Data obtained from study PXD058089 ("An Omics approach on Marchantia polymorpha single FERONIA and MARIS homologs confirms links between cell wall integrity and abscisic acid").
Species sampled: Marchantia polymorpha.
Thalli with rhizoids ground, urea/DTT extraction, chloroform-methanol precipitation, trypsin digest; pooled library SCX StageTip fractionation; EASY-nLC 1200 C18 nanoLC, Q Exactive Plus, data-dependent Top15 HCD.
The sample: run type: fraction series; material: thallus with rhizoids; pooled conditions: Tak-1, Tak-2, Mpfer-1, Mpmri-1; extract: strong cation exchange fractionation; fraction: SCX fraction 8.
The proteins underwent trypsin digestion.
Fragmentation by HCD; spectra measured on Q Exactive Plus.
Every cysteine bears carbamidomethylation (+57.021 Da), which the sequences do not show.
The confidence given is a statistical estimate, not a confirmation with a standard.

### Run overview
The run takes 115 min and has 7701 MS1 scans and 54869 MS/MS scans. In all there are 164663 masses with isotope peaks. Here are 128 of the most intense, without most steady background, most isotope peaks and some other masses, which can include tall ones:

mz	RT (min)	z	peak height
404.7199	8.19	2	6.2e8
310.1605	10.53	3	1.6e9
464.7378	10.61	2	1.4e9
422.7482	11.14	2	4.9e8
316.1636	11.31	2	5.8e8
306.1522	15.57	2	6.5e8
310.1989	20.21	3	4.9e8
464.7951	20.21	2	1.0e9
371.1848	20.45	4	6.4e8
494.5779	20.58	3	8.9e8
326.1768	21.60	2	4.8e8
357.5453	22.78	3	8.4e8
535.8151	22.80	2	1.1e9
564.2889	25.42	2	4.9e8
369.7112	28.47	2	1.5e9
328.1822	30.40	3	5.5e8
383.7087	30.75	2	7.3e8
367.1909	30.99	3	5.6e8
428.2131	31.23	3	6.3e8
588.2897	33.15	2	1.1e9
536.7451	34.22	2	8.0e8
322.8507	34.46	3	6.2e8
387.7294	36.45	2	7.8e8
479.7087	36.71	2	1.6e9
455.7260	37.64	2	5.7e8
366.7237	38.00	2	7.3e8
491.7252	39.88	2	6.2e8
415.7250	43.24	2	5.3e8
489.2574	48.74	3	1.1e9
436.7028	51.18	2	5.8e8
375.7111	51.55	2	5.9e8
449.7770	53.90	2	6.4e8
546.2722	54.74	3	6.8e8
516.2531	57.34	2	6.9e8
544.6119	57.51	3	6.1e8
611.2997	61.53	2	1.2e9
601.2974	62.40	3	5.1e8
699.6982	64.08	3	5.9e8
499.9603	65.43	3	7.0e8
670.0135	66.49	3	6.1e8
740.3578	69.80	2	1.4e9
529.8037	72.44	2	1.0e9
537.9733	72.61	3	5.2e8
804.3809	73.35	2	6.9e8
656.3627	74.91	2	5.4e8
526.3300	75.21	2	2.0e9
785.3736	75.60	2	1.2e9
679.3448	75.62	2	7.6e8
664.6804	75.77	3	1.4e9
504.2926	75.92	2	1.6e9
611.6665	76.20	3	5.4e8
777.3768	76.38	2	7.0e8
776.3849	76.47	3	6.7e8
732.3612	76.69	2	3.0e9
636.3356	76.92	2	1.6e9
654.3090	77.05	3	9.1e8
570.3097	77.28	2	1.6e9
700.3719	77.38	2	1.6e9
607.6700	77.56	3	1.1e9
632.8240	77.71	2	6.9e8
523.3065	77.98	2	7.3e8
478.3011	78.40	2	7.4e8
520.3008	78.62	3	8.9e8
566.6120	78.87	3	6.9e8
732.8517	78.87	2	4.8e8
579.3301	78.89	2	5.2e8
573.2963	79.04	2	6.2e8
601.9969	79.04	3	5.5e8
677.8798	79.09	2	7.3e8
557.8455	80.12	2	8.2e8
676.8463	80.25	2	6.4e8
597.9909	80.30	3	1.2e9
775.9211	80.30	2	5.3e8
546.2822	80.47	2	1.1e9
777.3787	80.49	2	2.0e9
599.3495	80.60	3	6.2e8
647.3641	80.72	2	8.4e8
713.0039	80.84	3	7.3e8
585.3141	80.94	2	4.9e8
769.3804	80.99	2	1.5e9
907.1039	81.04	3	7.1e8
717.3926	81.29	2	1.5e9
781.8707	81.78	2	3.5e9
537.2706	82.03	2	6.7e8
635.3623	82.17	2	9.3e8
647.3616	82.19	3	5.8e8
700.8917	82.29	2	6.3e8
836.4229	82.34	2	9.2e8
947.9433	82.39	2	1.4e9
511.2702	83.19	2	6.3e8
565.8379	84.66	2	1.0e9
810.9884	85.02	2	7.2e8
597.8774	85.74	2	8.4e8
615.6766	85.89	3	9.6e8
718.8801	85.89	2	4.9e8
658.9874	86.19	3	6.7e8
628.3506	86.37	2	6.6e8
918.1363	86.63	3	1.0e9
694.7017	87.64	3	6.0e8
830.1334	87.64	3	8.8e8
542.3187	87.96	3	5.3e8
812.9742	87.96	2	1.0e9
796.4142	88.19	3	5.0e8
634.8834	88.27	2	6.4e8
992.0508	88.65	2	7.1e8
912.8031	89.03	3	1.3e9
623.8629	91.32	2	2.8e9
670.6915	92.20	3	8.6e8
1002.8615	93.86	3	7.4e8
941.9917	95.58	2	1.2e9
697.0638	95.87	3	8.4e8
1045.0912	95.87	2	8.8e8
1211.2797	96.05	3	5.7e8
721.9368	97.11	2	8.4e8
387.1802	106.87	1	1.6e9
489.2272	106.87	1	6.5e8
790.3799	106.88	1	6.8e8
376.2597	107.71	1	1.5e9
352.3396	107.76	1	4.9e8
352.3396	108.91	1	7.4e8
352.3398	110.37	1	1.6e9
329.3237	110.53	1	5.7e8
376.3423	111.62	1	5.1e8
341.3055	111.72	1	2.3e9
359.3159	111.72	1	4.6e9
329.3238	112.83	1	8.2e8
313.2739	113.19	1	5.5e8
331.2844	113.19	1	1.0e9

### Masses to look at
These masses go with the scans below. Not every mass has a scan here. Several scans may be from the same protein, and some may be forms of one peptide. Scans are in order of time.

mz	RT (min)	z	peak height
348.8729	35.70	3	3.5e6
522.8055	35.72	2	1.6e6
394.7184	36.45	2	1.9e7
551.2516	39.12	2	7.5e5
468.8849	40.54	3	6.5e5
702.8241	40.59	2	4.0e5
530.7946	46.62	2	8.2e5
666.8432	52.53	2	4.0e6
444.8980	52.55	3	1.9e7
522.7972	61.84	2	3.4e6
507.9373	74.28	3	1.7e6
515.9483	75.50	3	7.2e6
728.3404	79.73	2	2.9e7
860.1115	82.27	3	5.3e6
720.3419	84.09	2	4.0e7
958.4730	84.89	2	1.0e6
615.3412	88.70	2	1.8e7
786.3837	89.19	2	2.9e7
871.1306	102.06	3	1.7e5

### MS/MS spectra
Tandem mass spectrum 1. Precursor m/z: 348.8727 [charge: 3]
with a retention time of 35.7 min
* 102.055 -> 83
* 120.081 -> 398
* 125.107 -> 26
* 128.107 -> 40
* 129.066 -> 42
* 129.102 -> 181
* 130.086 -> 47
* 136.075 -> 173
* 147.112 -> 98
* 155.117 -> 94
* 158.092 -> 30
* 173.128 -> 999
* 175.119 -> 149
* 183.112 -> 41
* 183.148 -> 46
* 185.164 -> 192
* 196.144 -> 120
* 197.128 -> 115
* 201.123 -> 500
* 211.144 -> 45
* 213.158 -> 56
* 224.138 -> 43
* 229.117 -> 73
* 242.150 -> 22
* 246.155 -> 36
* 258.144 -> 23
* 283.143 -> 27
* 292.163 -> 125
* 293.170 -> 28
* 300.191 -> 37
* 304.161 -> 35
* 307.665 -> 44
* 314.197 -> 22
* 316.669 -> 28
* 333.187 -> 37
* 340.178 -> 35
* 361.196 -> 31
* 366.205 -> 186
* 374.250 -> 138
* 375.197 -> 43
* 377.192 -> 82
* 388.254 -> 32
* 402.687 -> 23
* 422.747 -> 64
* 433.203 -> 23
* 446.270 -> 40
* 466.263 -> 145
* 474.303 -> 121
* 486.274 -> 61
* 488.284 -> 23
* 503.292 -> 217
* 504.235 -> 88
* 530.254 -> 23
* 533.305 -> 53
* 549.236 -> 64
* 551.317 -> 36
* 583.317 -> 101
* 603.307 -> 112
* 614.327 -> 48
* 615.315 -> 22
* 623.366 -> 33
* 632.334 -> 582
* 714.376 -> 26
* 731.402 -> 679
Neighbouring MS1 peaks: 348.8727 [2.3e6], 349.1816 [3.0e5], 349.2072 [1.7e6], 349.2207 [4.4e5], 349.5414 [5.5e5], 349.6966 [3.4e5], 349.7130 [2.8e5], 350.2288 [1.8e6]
Suggested sequence: LSIVEEARK
Certainty: very high, 99%
Fragment annotation: y1 147.11, y3 374.25, y4 503.29, y5 632.33, y5^2 316.67, y6 731.40, y6^2 366.21, y7^2 422.75, y8^2 466.26, b2 201.12, y1-H2O 129.10, y1-NH3 130.09, y5-H2O 614.33, y5-H2O^2 307.67, y6-NH3 714.38, b2-H2O 183.11, a2 173.13, int(IV-CO) 185.16, int(IV) 213.16, int(VE) 229.12, int(SIV) 300.19, E immonium 102.06

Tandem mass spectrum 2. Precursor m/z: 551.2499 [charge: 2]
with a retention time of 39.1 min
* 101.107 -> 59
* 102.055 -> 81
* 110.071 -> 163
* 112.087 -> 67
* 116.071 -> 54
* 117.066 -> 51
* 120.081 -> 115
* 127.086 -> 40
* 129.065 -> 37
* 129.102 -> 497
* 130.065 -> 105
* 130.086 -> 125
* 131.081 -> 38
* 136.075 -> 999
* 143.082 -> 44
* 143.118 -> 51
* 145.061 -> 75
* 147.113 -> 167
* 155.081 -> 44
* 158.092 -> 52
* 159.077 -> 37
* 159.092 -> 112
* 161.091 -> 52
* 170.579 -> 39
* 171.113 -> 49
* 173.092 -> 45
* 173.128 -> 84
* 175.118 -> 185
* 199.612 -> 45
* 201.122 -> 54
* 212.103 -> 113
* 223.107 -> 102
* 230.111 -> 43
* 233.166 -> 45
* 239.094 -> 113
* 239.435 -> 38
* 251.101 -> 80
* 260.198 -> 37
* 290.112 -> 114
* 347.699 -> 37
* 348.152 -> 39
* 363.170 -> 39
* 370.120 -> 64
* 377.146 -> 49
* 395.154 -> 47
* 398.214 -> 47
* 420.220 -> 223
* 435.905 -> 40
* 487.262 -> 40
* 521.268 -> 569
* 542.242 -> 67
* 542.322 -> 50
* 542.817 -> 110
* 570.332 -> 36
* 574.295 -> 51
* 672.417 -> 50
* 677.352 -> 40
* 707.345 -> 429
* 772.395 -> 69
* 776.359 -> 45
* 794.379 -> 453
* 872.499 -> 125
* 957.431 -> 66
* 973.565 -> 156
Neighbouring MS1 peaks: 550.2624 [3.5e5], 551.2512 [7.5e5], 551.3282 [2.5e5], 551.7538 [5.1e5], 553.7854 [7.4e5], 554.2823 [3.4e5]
Suggested sequence: GSYSWTSSAR
Certainty: very high, 99%
Fragment annotation: y1 175.12, y4 420.22, y5 521.27, y6 707.35, y7 794.38, y8 957.43, b2 145.06, b4 395.15, y1-NH3 158.09, y7-H2O 776.36, b3-H2O 290.11, b4-H2O 377.15, a2 117.07, precursor-H2O^2 542.24, int(SA-CO) 131.08, int(SA) 159.08, int(SY-CO) 223.11, int(SY) 251.10, R-NH3 immonium 112.09, Y immonium 136.08, W immonium 159.09

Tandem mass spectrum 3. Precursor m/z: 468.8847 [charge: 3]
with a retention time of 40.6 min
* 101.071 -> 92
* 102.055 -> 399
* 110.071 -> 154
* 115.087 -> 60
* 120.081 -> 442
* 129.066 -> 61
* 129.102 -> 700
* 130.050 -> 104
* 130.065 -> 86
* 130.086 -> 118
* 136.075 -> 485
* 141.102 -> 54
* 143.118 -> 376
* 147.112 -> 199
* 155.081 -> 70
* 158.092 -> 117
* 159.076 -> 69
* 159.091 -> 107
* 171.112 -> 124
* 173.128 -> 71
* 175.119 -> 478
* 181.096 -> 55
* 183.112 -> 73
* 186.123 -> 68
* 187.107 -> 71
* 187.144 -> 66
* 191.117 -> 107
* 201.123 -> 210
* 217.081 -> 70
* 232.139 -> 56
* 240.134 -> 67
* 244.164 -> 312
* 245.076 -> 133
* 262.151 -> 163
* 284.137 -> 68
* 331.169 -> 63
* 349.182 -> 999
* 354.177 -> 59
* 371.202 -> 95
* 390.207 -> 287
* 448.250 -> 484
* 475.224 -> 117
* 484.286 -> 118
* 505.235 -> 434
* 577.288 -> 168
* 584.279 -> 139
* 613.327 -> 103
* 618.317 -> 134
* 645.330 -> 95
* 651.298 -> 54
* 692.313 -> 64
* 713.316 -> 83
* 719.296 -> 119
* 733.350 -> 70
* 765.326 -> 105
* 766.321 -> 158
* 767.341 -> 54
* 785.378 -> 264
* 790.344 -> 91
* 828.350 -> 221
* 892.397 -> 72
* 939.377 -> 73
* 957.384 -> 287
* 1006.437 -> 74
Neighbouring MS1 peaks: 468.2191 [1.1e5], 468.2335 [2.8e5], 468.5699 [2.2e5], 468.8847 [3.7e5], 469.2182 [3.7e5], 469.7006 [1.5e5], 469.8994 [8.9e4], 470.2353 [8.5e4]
Suggested sequence: KGPWDEDEVSSR
Certainty: very high, 99%
Fragment annotation: y1 175.12, y2 262.15, y3 349.18, y4 448.25, y5 577.29, y6 692.31, b2 186.12, b5 584.28, b6 713.32, b7 828.35, b8 957.38, y1-NH3 158.09, y3-H2O 331.17, b8-H2O 939.38, E immonium 102.06, W immonium 159.09

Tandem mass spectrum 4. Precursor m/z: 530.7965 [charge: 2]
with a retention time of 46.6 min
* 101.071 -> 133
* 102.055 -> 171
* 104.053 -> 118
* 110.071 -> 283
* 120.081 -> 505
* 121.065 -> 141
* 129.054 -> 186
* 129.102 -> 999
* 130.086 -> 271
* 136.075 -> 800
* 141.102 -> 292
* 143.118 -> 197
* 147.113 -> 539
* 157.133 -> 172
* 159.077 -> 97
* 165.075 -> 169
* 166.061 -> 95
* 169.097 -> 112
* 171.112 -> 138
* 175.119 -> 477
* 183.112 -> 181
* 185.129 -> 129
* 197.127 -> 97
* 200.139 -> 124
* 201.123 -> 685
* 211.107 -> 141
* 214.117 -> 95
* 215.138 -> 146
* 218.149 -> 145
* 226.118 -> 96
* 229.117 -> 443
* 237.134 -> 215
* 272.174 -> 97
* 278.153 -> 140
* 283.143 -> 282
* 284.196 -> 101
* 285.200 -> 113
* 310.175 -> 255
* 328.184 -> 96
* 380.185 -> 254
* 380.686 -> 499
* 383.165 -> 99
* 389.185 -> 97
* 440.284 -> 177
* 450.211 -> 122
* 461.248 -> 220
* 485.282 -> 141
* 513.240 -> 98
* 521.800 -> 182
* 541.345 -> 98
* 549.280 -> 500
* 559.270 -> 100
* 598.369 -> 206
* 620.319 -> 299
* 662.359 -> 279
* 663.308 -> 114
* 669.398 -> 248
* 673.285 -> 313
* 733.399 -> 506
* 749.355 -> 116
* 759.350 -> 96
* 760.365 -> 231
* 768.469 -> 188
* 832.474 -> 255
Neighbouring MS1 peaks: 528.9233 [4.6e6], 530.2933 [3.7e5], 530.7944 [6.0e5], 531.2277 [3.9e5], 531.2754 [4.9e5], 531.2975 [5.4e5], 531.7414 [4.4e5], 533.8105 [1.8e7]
Suggested sequence: EVVAIVM(+15.99)QR
Certainty: very high, 99%
Fragment annotation: y1 175.12, y3 450.21, y4 549.28, y5 662.36, y6 733.40, y7 832.47, b2 229.12, b3 328.18, y4-CH4SO 485.28, y5-CH4SO 598.37, y6-CH4SO 669.40, y7-CH4SO 768.47, b2-H2O 211.11, b3-H2O 310.18, a1 102.06, a2 201.12, int(VAI) 284.20, Q immonium 101.07, M immonium 104.05

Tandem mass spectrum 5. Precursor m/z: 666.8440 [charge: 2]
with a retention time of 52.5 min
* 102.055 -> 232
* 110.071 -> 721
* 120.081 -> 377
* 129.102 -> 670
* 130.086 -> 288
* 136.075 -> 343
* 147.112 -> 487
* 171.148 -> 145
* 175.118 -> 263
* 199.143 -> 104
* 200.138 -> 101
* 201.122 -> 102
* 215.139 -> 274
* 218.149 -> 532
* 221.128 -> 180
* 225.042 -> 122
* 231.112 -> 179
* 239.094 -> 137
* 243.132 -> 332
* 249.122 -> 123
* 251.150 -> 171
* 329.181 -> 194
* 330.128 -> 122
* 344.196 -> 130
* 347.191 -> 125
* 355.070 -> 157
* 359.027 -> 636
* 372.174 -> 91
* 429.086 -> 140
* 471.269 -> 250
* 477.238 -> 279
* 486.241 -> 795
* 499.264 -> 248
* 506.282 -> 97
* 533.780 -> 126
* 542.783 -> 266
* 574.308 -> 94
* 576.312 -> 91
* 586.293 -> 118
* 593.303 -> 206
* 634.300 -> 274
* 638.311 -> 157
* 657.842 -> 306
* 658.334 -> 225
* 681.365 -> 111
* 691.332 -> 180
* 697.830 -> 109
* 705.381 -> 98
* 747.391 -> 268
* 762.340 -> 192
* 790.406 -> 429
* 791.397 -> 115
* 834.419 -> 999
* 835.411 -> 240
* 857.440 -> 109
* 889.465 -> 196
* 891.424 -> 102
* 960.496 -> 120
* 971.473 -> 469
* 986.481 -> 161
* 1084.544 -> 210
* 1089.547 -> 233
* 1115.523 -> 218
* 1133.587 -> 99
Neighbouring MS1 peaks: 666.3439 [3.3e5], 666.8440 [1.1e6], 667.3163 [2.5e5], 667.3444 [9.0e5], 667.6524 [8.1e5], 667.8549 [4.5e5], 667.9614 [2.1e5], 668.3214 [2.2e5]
Suggested sequence: FTLHSISAEEAK
Certainty: very high, 99%
Fragment annotation: y1 147.11, y2 218.15, y3 347.19, y6 634.30, y7 747.39, y8 834.42, y9 971.47, y9^2 486.24, y10 1084.54, y10^2 542.78, y11^2 593.30, b2 249.12, b4 499.26, b5 586.29, b8 857.44, b9 986.48, b10 1115.52, y1-H2O 129.10, y1-NH3 130.09, y2-H2O 200.14, y2-NH3 201.12, y3-H2O 329.18, y9-H2O^2 477.24, y10-H2O^2 533.78, b2-H2O 231.11, b3-H2O 344.20, b6-H2O 681.37, a2 221.13, a4 471.27, precursor-H2O^2 657.84, precursor-NH3^2 658.33, int(TL) 215.14, int(LH) 251.15, int(AEE) 330.13, E immonium 102.06, H immonium 110.07, F immonium 120.08

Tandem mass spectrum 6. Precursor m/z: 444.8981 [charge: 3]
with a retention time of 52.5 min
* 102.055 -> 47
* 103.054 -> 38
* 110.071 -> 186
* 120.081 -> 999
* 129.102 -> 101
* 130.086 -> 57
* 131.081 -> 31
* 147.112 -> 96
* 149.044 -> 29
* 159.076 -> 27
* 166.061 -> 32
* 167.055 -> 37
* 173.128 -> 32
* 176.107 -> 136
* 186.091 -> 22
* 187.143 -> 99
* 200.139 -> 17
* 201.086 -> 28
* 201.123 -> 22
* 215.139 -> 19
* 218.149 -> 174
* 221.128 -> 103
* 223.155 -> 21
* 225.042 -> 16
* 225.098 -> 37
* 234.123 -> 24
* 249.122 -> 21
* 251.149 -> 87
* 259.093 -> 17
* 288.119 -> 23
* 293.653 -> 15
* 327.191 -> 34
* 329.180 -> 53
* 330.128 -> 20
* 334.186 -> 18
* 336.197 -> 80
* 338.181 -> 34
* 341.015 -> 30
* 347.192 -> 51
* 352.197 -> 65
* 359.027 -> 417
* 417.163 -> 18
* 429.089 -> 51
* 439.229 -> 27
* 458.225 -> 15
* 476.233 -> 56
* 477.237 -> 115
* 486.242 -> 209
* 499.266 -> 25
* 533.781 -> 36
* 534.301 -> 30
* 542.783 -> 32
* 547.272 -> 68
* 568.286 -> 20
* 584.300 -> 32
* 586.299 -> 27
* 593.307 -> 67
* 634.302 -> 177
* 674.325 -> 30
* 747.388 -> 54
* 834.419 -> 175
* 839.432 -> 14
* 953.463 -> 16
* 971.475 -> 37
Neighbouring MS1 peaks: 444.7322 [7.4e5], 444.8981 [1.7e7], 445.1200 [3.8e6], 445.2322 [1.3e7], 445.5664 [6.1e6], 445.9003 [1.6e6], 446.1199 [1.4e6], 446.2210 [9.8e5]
The same neutral mass as scan 5, in a different charge state and at about the same time. Shared peaks include that scan's y3, y6, y7, y8, y9, y9^2, y10^2 and y11^2.
Suggested sequence: FTLHSISAEEAK
Certainty: very high, 99%
Fragment annotation: y1 147.11, y2 218.15, y3 347.19, y4 476.23, y5 547.27, y6 634.30, y7 747.39, y8 834.42, y9 971.48, y9^2 486.24, y10^2 542.78, y11^2 593.31, b2 249.12, b4 499.27, b5 586.30, b5^2 293.65, y1-H2O 129.10, y1-NH3 130.09, y2-H2O 200.14, y2-NH3 201.12, y3-H2O 329.18, y4-H2O 458.23, y9-H2O 953.46, y9-H2O^2 477.24, y10-H2O^2 533.78, y11-H2O^2 584.30, b5-H2O 568.29, b8-H2O 839.43, a2 221.13, int(SA-CO) 131.08, int(SA) 159.08, int(TL-CO) 187.14, int(AE) 201.09, int(TL) 215.14, int(LH-CO) 223.16, int(HS) 225.10, int(LH) 251.15, int(EE) 259.09, int(SAE) 288.12, int(AEE) 330.13, int(TLH-H2O) 334.19, int(LHS) 338.18, int(TLH) 352.20, int(SAEE) 417.16, int(TLHS) 439.23, E immonium 102.06, H immonium 110.07, F immonium 120.08

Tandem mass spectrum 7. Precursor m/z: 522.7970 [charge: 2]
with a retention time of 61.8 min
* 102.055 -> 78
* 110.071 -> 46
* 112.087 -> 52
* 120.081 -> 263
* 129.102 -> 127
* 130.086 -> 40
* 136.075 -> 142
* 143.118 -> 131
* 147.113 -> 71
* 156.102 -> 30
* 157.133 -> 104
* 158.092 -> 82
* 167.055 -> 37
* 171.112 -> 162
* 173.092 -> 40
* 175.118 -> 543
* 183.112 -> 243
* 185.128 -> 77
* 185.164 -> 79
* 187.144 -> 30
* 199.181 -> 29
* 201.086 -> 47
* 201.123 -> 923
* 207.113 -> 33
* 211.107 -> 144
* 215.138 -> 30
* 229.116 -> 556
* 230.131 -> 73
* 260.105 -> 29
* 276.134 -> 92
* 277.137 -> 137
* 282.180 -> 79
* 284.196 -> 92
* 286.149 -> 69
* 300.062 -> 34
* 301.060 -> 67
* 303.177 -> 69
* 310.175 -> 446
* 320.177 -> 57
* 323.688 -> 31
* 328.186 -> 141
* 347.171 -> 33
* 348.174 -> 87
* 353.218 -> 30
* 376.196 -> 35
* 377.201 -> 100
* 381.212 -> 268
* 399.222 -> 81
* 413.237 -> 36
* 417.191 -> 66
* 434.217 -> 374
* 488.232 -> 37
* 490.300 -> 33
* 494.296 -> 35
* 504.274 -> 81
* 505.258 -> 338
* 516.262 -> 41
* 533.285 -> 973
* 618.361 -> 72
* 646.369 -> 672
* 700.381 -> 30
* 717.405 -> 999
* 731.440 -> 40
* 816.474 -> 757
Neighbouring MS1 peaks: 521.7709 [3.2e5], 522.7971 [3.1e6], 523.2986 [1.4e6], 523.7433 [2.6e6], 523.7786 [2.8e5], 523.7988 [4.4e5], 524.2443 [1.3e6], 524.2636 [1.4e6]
Relative to scan 4, the neutral mass is about 16.00 Da lighter. The peaks in common include that scan's b2, b3 and y1. Shifted by that mass: that scan's y3 to 434.22, y4 to 533.29, y5 to 646.37, y6 to 717.41, y7 to 816.47.
Suggested sequence: EVVAIVMQR
Certainty: very high, 99%
Fragment annotation: y1 175.12, y2 303.18, y3 434.22, y4 533.29, y5 646.37, y5^2 323.69, y6 717.41, y7 816.47, b2 229.12, b3 328.19, b4 399.22, y1-NH3 158.09, y2-NH3 286.15, y3-NH3 417.19, y4-NH3 516.26, y6-NH3 700.38, b2-H2O 211.11, b3-H2O 310.18, b4-H2O 381.21, b5-H2O 494.30, a1 102.06, a2 201.12, int(VA-CO) 143.12, int(AI-CO) 157.13, int(VA) 171.11, int(AI) 185.13, int(MQ) 260.11, int(VAI) 284.20, R-NH3 immonium 112.09

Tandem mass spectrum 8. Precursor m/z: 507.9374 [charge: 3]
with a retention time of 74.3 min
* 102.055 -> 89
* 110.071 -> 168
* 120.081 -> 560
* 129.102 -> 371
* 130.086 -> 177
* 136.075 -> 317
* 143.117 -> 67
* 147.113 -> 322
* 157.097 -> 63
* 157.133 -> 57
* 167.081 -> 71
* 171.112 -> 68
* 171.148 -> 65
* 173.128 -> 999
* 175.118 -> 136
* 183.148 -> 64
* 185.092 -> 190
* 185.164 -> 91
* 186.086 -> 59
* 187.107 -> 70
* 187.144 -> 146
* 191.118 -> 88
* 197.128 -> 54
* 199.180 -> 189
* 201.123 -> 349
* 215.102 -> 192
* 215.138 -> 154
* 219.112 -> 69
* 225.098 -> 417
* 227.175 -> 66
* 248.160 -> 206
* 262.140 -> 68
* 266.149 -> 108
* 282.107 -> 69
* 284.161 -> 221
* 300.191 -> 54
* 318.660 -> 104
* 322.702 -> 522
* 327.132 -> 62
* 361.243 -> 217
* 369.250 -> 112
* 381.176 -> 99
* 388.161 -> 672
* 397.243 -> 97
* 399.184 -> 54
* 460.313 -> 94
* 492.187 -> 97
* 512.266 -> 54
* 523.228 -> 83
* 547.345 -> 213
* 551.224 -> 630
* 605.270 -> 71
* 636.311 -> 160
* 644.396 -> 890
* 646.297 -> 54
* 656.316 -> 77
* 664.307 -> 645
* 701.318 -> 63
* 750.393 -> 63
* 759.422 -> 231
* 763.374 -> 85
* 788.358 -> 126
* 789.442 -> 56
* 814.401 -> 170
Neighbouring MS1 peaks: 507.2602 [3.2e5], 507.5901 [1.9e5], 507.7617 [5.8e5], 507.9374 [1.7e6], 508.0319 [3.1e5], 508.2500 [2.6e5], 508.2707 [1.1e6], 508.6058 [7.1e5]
Suggested sequence: SHYYLVDPSVITK
Certainty: very high, 99%
Fragment annotation: y1 147.11, y2 248.16, y3 361.24, y4 460.31, y5 547.35, y6 644.40, y6^2 322.70, y7 759.42, b2 225.10, b3 388.16, b4 551.22, b5 664.31, b6 763.37, y1-H2O 129.10, y1-NH3 130.09, b5-H2O 646.30, a4 523.23, a5 636.31, int(PS-CO) 157.10, int(PS-H2O) 167.08, int(PS) 185.09, int(SV) 187.11, int(IT-CO) 187.14, int(IT-H2O) 197.13, int(VD) 215.10, int(IT) 215.14, int(PSV-H2O) 266.15, int(PSV) 284.16, int(SVI) 300.19, int(YY) 327.13, int(PSVI) 397.24, int(VDPS) 399.18, H immonium 110.07, Y immonium 136.08

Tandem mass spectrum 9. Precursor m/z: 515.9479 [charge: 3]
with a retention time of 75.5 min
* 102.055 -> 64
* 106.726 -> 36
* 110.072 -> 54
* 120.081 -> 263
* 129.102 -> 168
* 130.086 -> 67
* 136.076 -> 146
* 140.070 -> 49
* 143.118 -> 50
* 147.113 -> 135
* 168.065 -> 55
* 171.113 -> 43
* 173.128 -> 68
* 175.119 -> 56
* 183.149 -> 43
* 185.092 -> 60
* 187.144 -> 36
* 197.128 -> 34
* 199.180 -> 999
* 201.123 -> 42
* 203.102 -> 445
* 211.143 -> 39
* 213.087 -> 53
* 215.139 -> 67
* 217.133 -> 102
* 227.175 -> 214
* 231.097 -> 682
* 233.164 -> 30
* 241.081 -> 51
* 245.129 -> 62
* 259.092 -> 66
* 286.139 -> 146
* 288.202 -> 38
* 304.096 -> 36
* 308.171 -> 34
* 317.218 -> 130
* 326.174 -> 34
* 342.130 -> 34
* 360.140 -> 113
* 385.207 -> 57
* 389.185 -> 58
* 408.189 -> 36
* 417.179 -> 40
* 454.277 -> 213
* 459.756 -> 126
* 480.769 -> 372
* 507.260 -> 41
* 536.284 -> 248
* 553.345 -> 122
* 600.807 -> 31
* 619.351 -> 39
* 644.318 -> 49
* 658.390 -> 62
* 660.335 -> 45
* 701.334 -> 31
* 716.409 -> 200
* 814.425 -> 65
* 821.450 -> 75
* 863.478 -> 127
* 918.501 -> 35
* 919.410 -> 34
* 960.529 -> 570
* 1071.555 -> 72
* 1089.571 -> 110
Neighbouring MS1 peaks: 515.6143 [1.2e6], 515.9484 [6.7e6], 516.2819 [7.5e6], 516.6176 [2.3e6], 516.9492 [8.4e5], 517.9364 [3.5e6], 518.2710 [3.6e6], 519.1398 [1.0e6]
Suggested sequence: LITEEPFYVHGLK
Certainty: very high, 99%
Fragment annotation: y1 147.11, y3 317.22, y4 454.28, y5 553.35, y6 716.41, y7 863.48, y8 960.53, y8^2 480.77, y9 1089.57, y11^2 660.34, b2 227.18, y1-H2O 129.10, y1-NH3 130.09, y9-H2O 1071.56, y9-H2O^2 536.28, y10-H2O^2 600.81, a2 199.18, int(GL-CO) 143.12, int(GL) 171.11, int(IT-CO) 187.14, int(IT-H2O) 197.13, int(TE-CO) 203.10, int(TE-H2O) 213.09, int(IT) 215.14, int(PF-CO) 217.13, int(TE) 231.10, int(EE-H2O) 241.08, int(PF) 245.13, int(EE) 259.09, int(HGL) 308.17, int(TEE-H2O) 342.13, int(TEE) 360.14, int(PFY) 408.19, int(PFYV) 507.26, int(PFYVH) 644.32, E immonium 102.06, H immonium 110.07, F immonium 120.08, Y immonium 136.08

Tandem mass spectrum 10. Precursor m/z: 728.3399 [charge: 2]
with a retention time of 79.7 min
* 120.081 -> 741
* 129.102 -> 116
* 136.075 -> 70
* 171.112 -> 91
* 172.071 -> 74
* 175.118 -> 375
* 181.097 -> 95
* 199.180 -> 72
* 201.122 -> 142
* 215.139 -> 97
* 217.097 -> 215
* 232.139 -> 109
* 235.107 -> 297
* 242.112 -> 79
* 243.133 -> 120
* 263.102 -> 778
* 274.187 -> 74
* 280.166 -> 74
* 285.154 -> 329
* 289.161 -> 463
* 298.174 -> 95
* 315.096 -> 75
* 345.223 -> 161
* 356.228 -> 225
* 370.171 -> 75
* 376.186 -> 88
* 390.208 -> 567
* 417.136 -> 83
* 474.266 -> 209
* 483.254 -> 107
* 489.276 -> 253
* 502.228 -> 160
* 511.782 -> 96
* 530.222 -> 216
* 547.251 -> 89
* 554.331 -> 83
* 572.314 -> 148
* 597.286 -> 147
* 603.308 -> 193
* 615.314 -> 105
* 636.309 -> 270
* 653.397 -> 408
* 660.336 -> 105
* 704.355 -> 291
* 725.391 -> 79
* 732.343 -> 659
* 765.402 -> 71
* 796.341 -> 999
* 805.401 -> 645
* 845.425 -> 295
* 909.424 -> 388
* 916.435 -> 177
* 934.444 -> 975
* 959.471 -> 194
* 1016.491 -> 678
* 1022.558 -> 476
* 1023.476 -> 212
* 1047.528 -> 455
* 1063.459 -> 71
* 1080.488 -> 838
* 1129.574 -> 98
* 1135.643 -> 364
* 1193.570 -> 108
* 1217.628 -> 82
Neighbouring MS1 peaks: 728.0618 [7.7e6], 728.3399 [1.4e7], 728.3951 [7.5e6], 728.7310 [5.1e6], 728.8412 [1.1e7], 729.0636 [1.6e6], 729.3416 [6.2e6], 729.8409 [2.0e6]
Suggested sequence: FDIGNLCM(+15.99)VTGGR
Certainty: very high, 99%
Fragment annotation: y1 175.12, y2 232.14, y3 289.16, y4 390.21, y5 489.28, y6 636.31, y7 796.34, y8 909.42, y9 1023.48, y10 1080.49, y11 1193.57, y11^2 597.29, b2 263.10, b3 376.19, b5 547.25, b6 660.34, y6-CH4SO 572.31, y7-CH4SO 732.34, y8-CH4SO 845.43, y9-CH4SO 959.47, y10-CH4SO 1016.49, y10-NH3 1063.46, y11-CH4SO 1129.57, b5-NH3 530.22, a2 235.11, int(IG) 171.11, int(GN) 172.07, int(VT) 201.12, int(IGN) 285.15, F immonium 120.08
Another precursor seems to contribute: KAGVPTVPGSAGLIETTEEAVR (3+, m/z 728.06): y2 274.19, y3 345.22, b4 356.23, y4 474.27, b6 554.33, y5 603.31, b7 653.40, y6 704.36, y7 805.40, y8 934.44, b12 1022.56, y9 1047.53, b13 1135.64, y11 1217.63

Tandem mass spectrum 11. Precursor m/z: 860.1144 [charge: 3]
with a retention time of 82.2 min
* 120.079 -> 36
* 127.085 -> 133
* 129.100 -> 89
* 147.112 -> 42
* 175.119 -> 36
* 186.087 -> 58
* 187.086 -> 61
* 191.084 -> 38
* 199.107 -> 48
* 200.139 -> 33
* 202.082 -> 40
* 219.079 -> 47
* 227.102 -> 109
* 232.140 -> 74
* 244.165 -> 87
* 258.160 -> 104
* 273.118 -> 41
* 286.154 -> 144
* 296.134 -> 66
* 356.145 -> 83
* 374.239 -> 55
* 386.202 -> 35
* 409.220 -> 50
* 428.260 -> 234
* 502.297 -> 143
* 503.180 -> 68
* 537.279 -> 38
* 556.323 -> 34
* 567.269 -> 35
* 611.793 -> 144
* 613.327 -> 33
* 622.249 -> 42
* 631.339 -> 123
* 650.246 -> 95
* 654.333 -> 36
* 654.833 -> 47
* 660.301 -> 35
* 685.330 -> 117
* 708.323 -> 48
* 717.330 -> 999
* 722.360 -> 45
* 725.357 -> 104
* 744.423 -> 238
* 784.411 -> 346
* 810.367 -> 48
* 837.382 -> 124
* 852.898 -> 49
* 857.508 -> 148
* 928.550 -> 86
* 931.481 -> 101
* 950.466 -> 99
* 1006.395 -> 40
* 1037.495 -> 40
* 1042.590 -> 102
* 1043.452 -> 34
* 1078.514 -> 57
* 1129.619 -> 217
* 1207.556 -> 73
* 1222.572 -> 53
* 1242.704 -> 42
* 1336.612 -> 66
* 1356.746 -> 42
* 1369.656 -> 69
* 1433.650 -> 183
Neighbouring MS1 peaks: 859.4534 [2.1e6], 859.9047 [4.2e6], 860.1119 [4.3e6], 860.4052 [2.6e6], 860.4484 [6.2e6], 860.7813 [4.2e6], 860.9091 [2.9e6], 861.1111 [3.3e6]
Suggested sequence: SAHLQNADLSNANLSNAILEGANLK
Certainty: very high, 99%
Fragment annotation: y1 147.11, y3 374.24, y5 502.30, y6 631.34, y7 744.42, y8 857.51, y9 928.55, y10 1042.59, y11 1129.62, y12 1242.70, y13 1356.75, b3 296.13, b4 409.22, b5 537.28, b7 722.36, b8 837.38, b9 950.47, b10 1037.50, b12 1222.57, b12^2 611.79, b13 1336.61, b14^2 725.36, y1-H2O 129.10, y6-H2O 613.33, b11-H2O^2 567.27, b13-NH3^2 660.30, b17-NH3^2 852.90, int(SNA) 273.12, int(LSNA) 386.20
Another precursor seems to contribute: VWPEEM(+15.99)FPMQPVGR (2+, m/z 859.90): y1 175.12, y2 232.14, b2 286.15, y4 428.26, y5 556.32, y7 784.41, y8 931.48, y9 1078.51, y10 1207.56, y12 1433.65

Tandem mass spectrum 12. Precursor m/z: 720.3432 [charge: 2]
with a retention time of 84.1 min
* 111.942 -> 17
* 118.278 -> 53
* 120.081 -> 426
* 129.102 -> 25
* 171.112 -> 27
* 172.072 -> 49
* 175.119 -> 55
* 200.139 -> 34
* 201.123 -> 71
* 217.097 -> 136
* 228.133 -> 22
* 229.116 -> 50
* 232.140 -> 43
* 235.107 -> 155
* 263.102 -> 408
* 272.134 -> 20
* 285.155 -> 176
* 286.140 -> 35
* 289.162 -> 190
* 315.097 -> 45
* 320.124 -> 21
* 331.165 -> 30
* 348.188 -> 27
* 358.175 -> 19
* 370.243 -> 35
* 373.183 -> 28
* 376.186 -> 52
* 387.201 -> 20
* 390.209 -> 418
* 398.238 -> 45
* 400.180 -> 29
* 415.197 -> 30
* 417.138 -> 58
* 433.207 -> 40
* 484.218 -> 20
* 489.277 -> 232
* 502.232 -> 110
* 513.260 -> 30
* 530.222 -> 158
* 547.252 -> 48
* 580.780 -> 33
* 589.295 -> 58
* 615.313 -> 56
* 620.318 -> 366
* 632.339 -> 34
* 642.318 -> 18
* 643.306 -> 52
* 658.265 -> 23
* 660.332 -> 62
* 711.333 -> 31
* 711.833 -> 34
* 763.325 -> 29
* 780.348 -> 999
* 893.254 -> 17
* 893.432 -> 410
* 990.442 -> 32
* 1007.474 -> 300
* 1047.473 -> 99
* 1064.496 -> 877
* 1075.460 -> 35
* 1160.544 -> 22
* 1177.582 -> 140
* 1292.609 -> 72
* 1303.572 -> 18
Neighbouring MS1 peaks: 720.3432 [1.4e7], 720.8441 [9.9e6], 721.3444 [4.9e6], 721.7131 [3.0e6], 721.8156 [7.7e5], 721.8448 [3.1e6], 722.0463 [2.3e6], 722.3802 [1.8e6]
Compared with scan 10, the neutral mass is about 15.99 Da lighter. Shared peaks include scan 10's b3, b5, b6, y1, y2, y3, y4 and y5. Moved by the same mass: that scan's y6 to 620.32, y7 to 780.35, y8 to 893.43, y9 to 1007.47, y10 to 1064.50.
Suggested sequence: FDIGNLCMVTGGR
Certainty: very high, 99%
Fragment annotation: y1 175.12, y2 232.14, y3 289.16, y4 390.21, y5 489.28, y6 620.32, y7 780.35, y8 893.43, y9 1007.47, y10 1064.50, y11 1177.58, y11^2 589.30, y12 1292.61, b2 263.10, b3 376.19, b4 433.21, b5 547.25, b6 660.33, y3-NH3 272.13, y4-NH3 373.18, y7-NH3 763.33, y9-NH3 990.44, y10-NH3 1047.47, y11-NH3 1160.54, y11-NH3^2 580.78, b3-H2O 358.18, b4-H2O 415.20, b5-NH3 530.22, b6-H2O 642.32, b6-NH3 643.31, a2 235.11, a3 348.19, a6 632.34, precursor-H2O^2 711.33, precursor-NH3^2 711.83, int(IG) 171.11, int(GN) 172.07, int(NL-CO) 200.14, int(VT) 201.12, int(NL) 228.13, int(DI) 229.12, int(IGN) 285.16, int(DIG) 286.14, int(IGNL) 398.24, int(DIGN) 400.18, F immonium 120.08

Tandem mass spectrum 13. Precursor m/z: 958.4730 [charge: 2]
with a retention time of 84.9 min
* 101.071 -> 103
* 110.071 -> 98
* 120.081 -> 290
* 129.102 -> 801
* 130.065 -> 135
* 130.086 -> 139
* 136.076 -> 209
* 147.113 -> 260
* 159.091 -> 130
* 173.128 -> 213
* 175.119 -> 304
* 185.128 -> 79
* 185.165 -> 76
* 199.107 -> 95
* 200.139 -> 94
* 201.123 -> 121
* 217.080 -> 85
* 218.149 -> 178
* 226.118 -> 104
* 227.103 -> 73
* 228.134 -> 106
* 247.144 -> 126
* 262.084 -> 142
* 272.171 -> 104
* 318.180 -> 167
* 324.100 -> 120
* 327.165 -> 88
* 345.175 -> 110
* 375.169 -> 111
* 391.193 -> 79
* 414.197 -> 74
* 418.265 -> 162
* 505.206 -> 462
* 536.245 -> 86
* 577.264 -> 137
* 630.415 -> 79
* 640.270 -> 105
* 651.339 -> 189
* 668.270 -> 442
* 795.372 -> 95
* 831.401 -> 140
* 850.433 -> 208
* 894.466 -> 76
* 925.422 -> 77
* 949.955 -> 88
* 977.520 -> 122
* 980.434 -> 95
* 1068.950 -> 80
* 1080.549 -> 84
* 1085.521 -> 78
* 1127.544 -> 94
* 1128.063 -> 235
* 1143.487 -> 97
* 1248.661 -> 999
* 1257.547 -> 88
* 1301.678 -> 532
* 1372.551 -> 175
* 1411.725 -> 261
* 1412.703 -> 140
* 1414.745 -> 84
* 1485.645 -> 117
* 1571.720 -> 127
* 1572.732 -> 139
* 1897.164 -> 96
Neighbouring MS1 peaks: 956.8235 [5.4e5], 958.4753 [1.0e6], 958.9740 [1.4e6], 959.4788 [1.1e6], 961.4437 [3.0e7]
Suggested sequence: TDKCYPAGFMDVISIAK
Certainty: very high, 99%
Fragment annotation: y1 147.11, y2 218.15, y4 418.27, y6 630.42, y12 1248.66, y13 1411.73, y15^2 850.43, b2 217.08, b3 345.18, b4 505.21, b5 668.27, y1-H2O 129.10, y1-NH3 130.09, y2-H2O 200.14, y2-NH3 201.12, b3-H2O 327.17, a5 640.27, precursor-NH3^2 949.96, int(PAG) 226.12, F immonium 120.08, Y immonium 136.08

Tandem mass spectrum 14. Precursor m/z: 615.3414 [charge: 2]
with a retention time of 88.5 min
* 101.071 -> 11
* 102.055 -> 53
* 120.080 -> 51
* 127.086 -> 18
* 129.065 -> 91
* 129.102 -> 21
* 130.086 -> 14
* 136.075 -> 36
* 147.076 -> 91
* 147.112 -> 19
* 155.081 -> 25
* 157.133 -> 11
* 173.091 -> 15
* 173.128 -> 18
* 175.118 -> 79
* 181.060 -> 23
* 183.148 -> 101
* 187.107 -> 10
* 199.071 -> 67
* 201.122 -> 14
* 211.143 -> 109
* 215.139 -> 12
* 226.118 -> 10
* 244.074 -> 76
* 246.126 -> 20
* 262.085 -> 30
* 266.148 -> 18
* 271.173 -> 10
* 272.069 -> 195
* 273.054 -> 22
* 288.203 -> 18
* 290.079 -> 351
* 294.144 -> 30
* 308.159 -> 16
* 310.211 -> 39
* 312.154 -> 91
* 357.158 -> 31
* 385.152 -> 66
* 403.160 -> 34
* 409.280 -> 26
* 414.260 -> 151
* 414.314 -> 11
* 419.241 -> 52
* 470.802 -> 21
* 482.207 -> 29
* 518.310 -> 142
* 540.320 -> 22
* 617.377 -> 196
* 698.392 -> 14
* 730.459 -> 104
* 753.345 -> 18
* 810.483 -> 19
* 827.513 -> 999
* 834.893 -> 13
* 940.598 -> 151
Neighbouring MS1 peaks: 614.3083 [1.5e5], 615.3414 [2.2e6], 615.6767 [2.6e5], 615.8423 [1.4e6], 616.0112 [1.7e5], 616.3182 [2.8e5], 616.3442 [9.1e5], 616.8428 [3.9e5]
Suggested sequence: ECLPLVVMLR
Certainty: very high, 99%
Fragment annotation: y1 175.12, y2 288.20, y3 419.24, y4 518.31, y5 617.38, y6 730.46, y7 827.51, y7^2 414.26, y8 940.60, y8^2 470.80, b2 290.08, b3 403.16, y2-NH3 271.17, y7-NH3 810.48, b2-H2O 272.07, b3-H2O 385.15, b4-H2O 482.21, a1 102.06, a2 262.09, int(LP-CO) 183.15, int(LP) 211.14, int(PLV) 310.21, int(PLVV) 409.28, int(PLVVM) 540.32

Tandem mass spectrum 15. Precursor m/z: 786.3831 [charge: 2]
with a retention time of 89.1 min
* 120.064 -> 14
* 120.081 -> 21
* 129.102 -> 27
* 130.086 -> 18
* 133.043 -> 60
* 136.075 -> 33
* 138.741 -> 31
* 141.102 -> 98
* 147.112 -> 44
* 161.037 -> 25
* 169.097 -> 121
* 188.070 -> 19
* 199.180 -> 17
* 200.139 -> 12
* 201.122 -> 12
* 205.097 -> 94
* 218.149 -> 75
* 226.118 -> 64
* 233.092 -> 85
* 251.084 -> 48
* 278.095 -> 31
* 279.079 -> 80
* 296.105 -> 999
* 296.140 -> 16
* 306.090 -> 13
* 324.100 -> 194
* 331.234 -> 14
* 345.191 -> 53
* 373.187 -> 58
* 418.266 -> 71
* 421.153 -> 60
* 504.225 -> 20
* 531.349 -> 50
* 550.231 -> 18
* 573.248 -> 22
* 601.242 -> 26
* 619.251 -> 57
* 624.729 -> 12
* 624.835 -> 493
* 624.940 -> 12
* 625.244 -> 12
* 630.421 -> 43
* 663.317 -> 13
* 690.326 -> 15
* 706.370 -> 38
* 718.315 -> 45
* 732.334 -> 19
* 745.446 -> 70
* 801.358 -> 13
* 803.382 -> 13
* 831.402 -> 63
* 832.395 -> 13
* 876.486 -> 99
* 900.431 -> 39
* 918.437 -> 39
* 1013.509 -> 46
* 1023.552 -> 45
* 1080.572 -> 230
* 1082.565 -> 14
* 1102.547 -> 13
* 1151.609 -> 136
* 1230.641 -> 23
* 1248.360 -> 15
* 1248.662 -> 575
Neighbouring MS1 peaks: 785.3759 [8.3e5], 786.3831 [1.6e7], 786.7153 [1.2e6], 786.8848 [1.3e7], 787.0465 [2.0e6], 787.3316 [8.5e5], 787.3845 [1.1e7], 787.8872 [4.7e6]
Relative to scan 13, this peptide measures about 344.18 Da lighter. Recurring here: scan 13's y1, y2, y4, y6 and y12.
Suggested sequence: CYPAGFMDVISIAK
Certainty: very high, 99%
Fragment annotation: y1 147.11, y2 218.15, y3 331.23, y4 418.27, y5 531.35, y6 630.42, y7 745.45, y8 876.49, y9 1023.55, y10 1080.57, y11 1151.61, y12 1248.66, y12^2 624.84, y13^2 706.37, b2 324.10, b3 421.15, y1-H2O 129.10, y1-NH3 130.09, y2-H2O 200.14, y2-NH3 201.12, y12-H2O 1230.64, b2-H2O 306.09, a1 133.04, a2 296.11, int(PA-CO) 141.10, int(PA) 169.10, int(GF) 205.10, int(PAG) 226.12, int(PAGF) 373.19, int(PAGFM) 504.23, int(PAGFMD) 619.25, F immonium 120.08, Y immonium 136.08

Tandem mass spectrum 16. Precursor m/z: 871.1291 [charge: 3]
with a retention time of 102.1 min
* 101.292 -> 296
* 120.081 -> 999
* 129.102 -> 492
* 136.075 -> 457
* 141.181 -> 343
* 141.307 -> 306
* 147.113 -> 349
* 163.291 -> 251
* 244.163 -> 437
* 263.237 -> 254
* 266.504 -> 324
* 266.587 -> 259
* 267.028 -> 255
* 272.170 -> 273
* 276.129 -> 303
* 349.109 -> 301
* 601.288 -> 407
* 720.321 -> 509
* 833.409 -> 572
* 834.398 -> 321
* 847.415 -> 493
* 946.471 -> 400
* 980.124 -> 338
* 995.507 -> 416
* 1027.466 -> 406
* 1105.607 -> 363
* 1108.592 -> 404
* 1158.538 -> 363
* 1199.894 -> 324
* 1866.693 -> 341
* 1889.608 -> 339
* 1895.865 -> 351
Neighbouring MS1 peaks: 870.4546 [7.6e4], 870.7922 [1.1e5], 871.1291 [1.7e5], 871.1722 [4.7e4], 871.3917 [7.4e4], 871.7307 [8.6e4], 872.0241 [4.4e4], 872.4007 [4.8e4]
Suggested sequence: unassigned

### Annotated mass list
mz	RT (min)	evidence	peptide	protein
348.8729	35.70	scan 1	LSIVEEARK	40S ribosomal protein S4 (A0A176W437)
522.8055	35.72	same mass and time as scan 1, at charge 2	LSIVEEARK	40S ribosomal protein S4 (A0A176W437)
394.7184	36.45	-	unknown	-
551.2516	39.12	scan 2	GSYSWTSSAR	Uncharacterized protein (A0AAF6AXH8)
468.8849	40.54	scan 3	KGPWDEDEVSSR	Uncharacterized protein (A0AAF6AXH8)
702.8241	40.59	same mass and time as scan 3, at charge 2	KGPWDEDEVSSR	Uncharacterized protein (A0AAF6AXH8)
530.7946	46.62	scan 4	EVVAIVM(+15.99)QR	40S ribosomal protein S4 (A0A176W437)
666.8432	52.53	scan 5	FTLHSISAEEAK	40S ribosomal protein S4 (A0A176W437)
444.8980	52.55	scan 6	FTLHSISAEEAK	40S ribosomal protein S4 (A0A176W437)
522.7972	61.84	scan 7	EVVAIVMQR	40S ribosomal protein S4 (A0A176W437)
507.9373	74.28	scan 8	SHYYLVDPSVITK	Metallo-beta-lactamase domain-containing protein (A0A176VIF0)
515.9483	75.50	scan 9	LITEEPFYVHGLK	Metallo-beta-lactamase domain-containing protein (A0A176VIF0)
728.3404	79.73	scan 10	FDIGNLCM(+15.99)VTGGR	40S ribosomal protein S4 (A0A176W437)
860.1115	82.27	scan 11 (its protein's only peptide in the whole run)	SAHLQNADLSNANLSNAILEGANLK	Potassium channel tetramerisation-type BTB domain-containing protein (A0A176VI80) (rests on one peptide)
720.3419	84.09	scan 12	FDIGNLCMVTGGR	40S ribosomal protein S4 (A0A176W437)
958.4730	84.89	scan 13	TDKCYPAGFMDVISIAK	40S ribosomal protein S4 (A0A176W437)
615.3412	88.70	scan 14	ECLPLVVMLR	40S ribosomal protein S4 (A0A176W437)
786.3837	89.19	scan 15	CYPAGFMDVISIAK	40S ribosomal protein S4 (A0A176W437)
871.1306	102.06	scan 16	unknown	-

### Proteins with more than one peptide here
- Scans 1, 4, 5, 6, 7, 10, 12, 13, 14 and 15: 7 peptides of 40S ribosomal protein S4 (AXG93_2167s1280, A0A176W437). These scans cover residues 40-49, 60-68, 78-94, 109-120, 175-187 and 246-254 of its 263 residues.
- Scans 2 and 3: 2 peptides of Uncharacterized protein (Mp_3g04850, A0AAF6AXH8). These scans cover residues 38-47 and 159-170 of its 274 residues.
- Scans 8 and 9: 2 peptides of Metallo-beta-lactamase domain-containing protein (AXG93_154s1930, A0A176VIF0). These scans cover residues 241-253 and 264-276 of its 395 residues.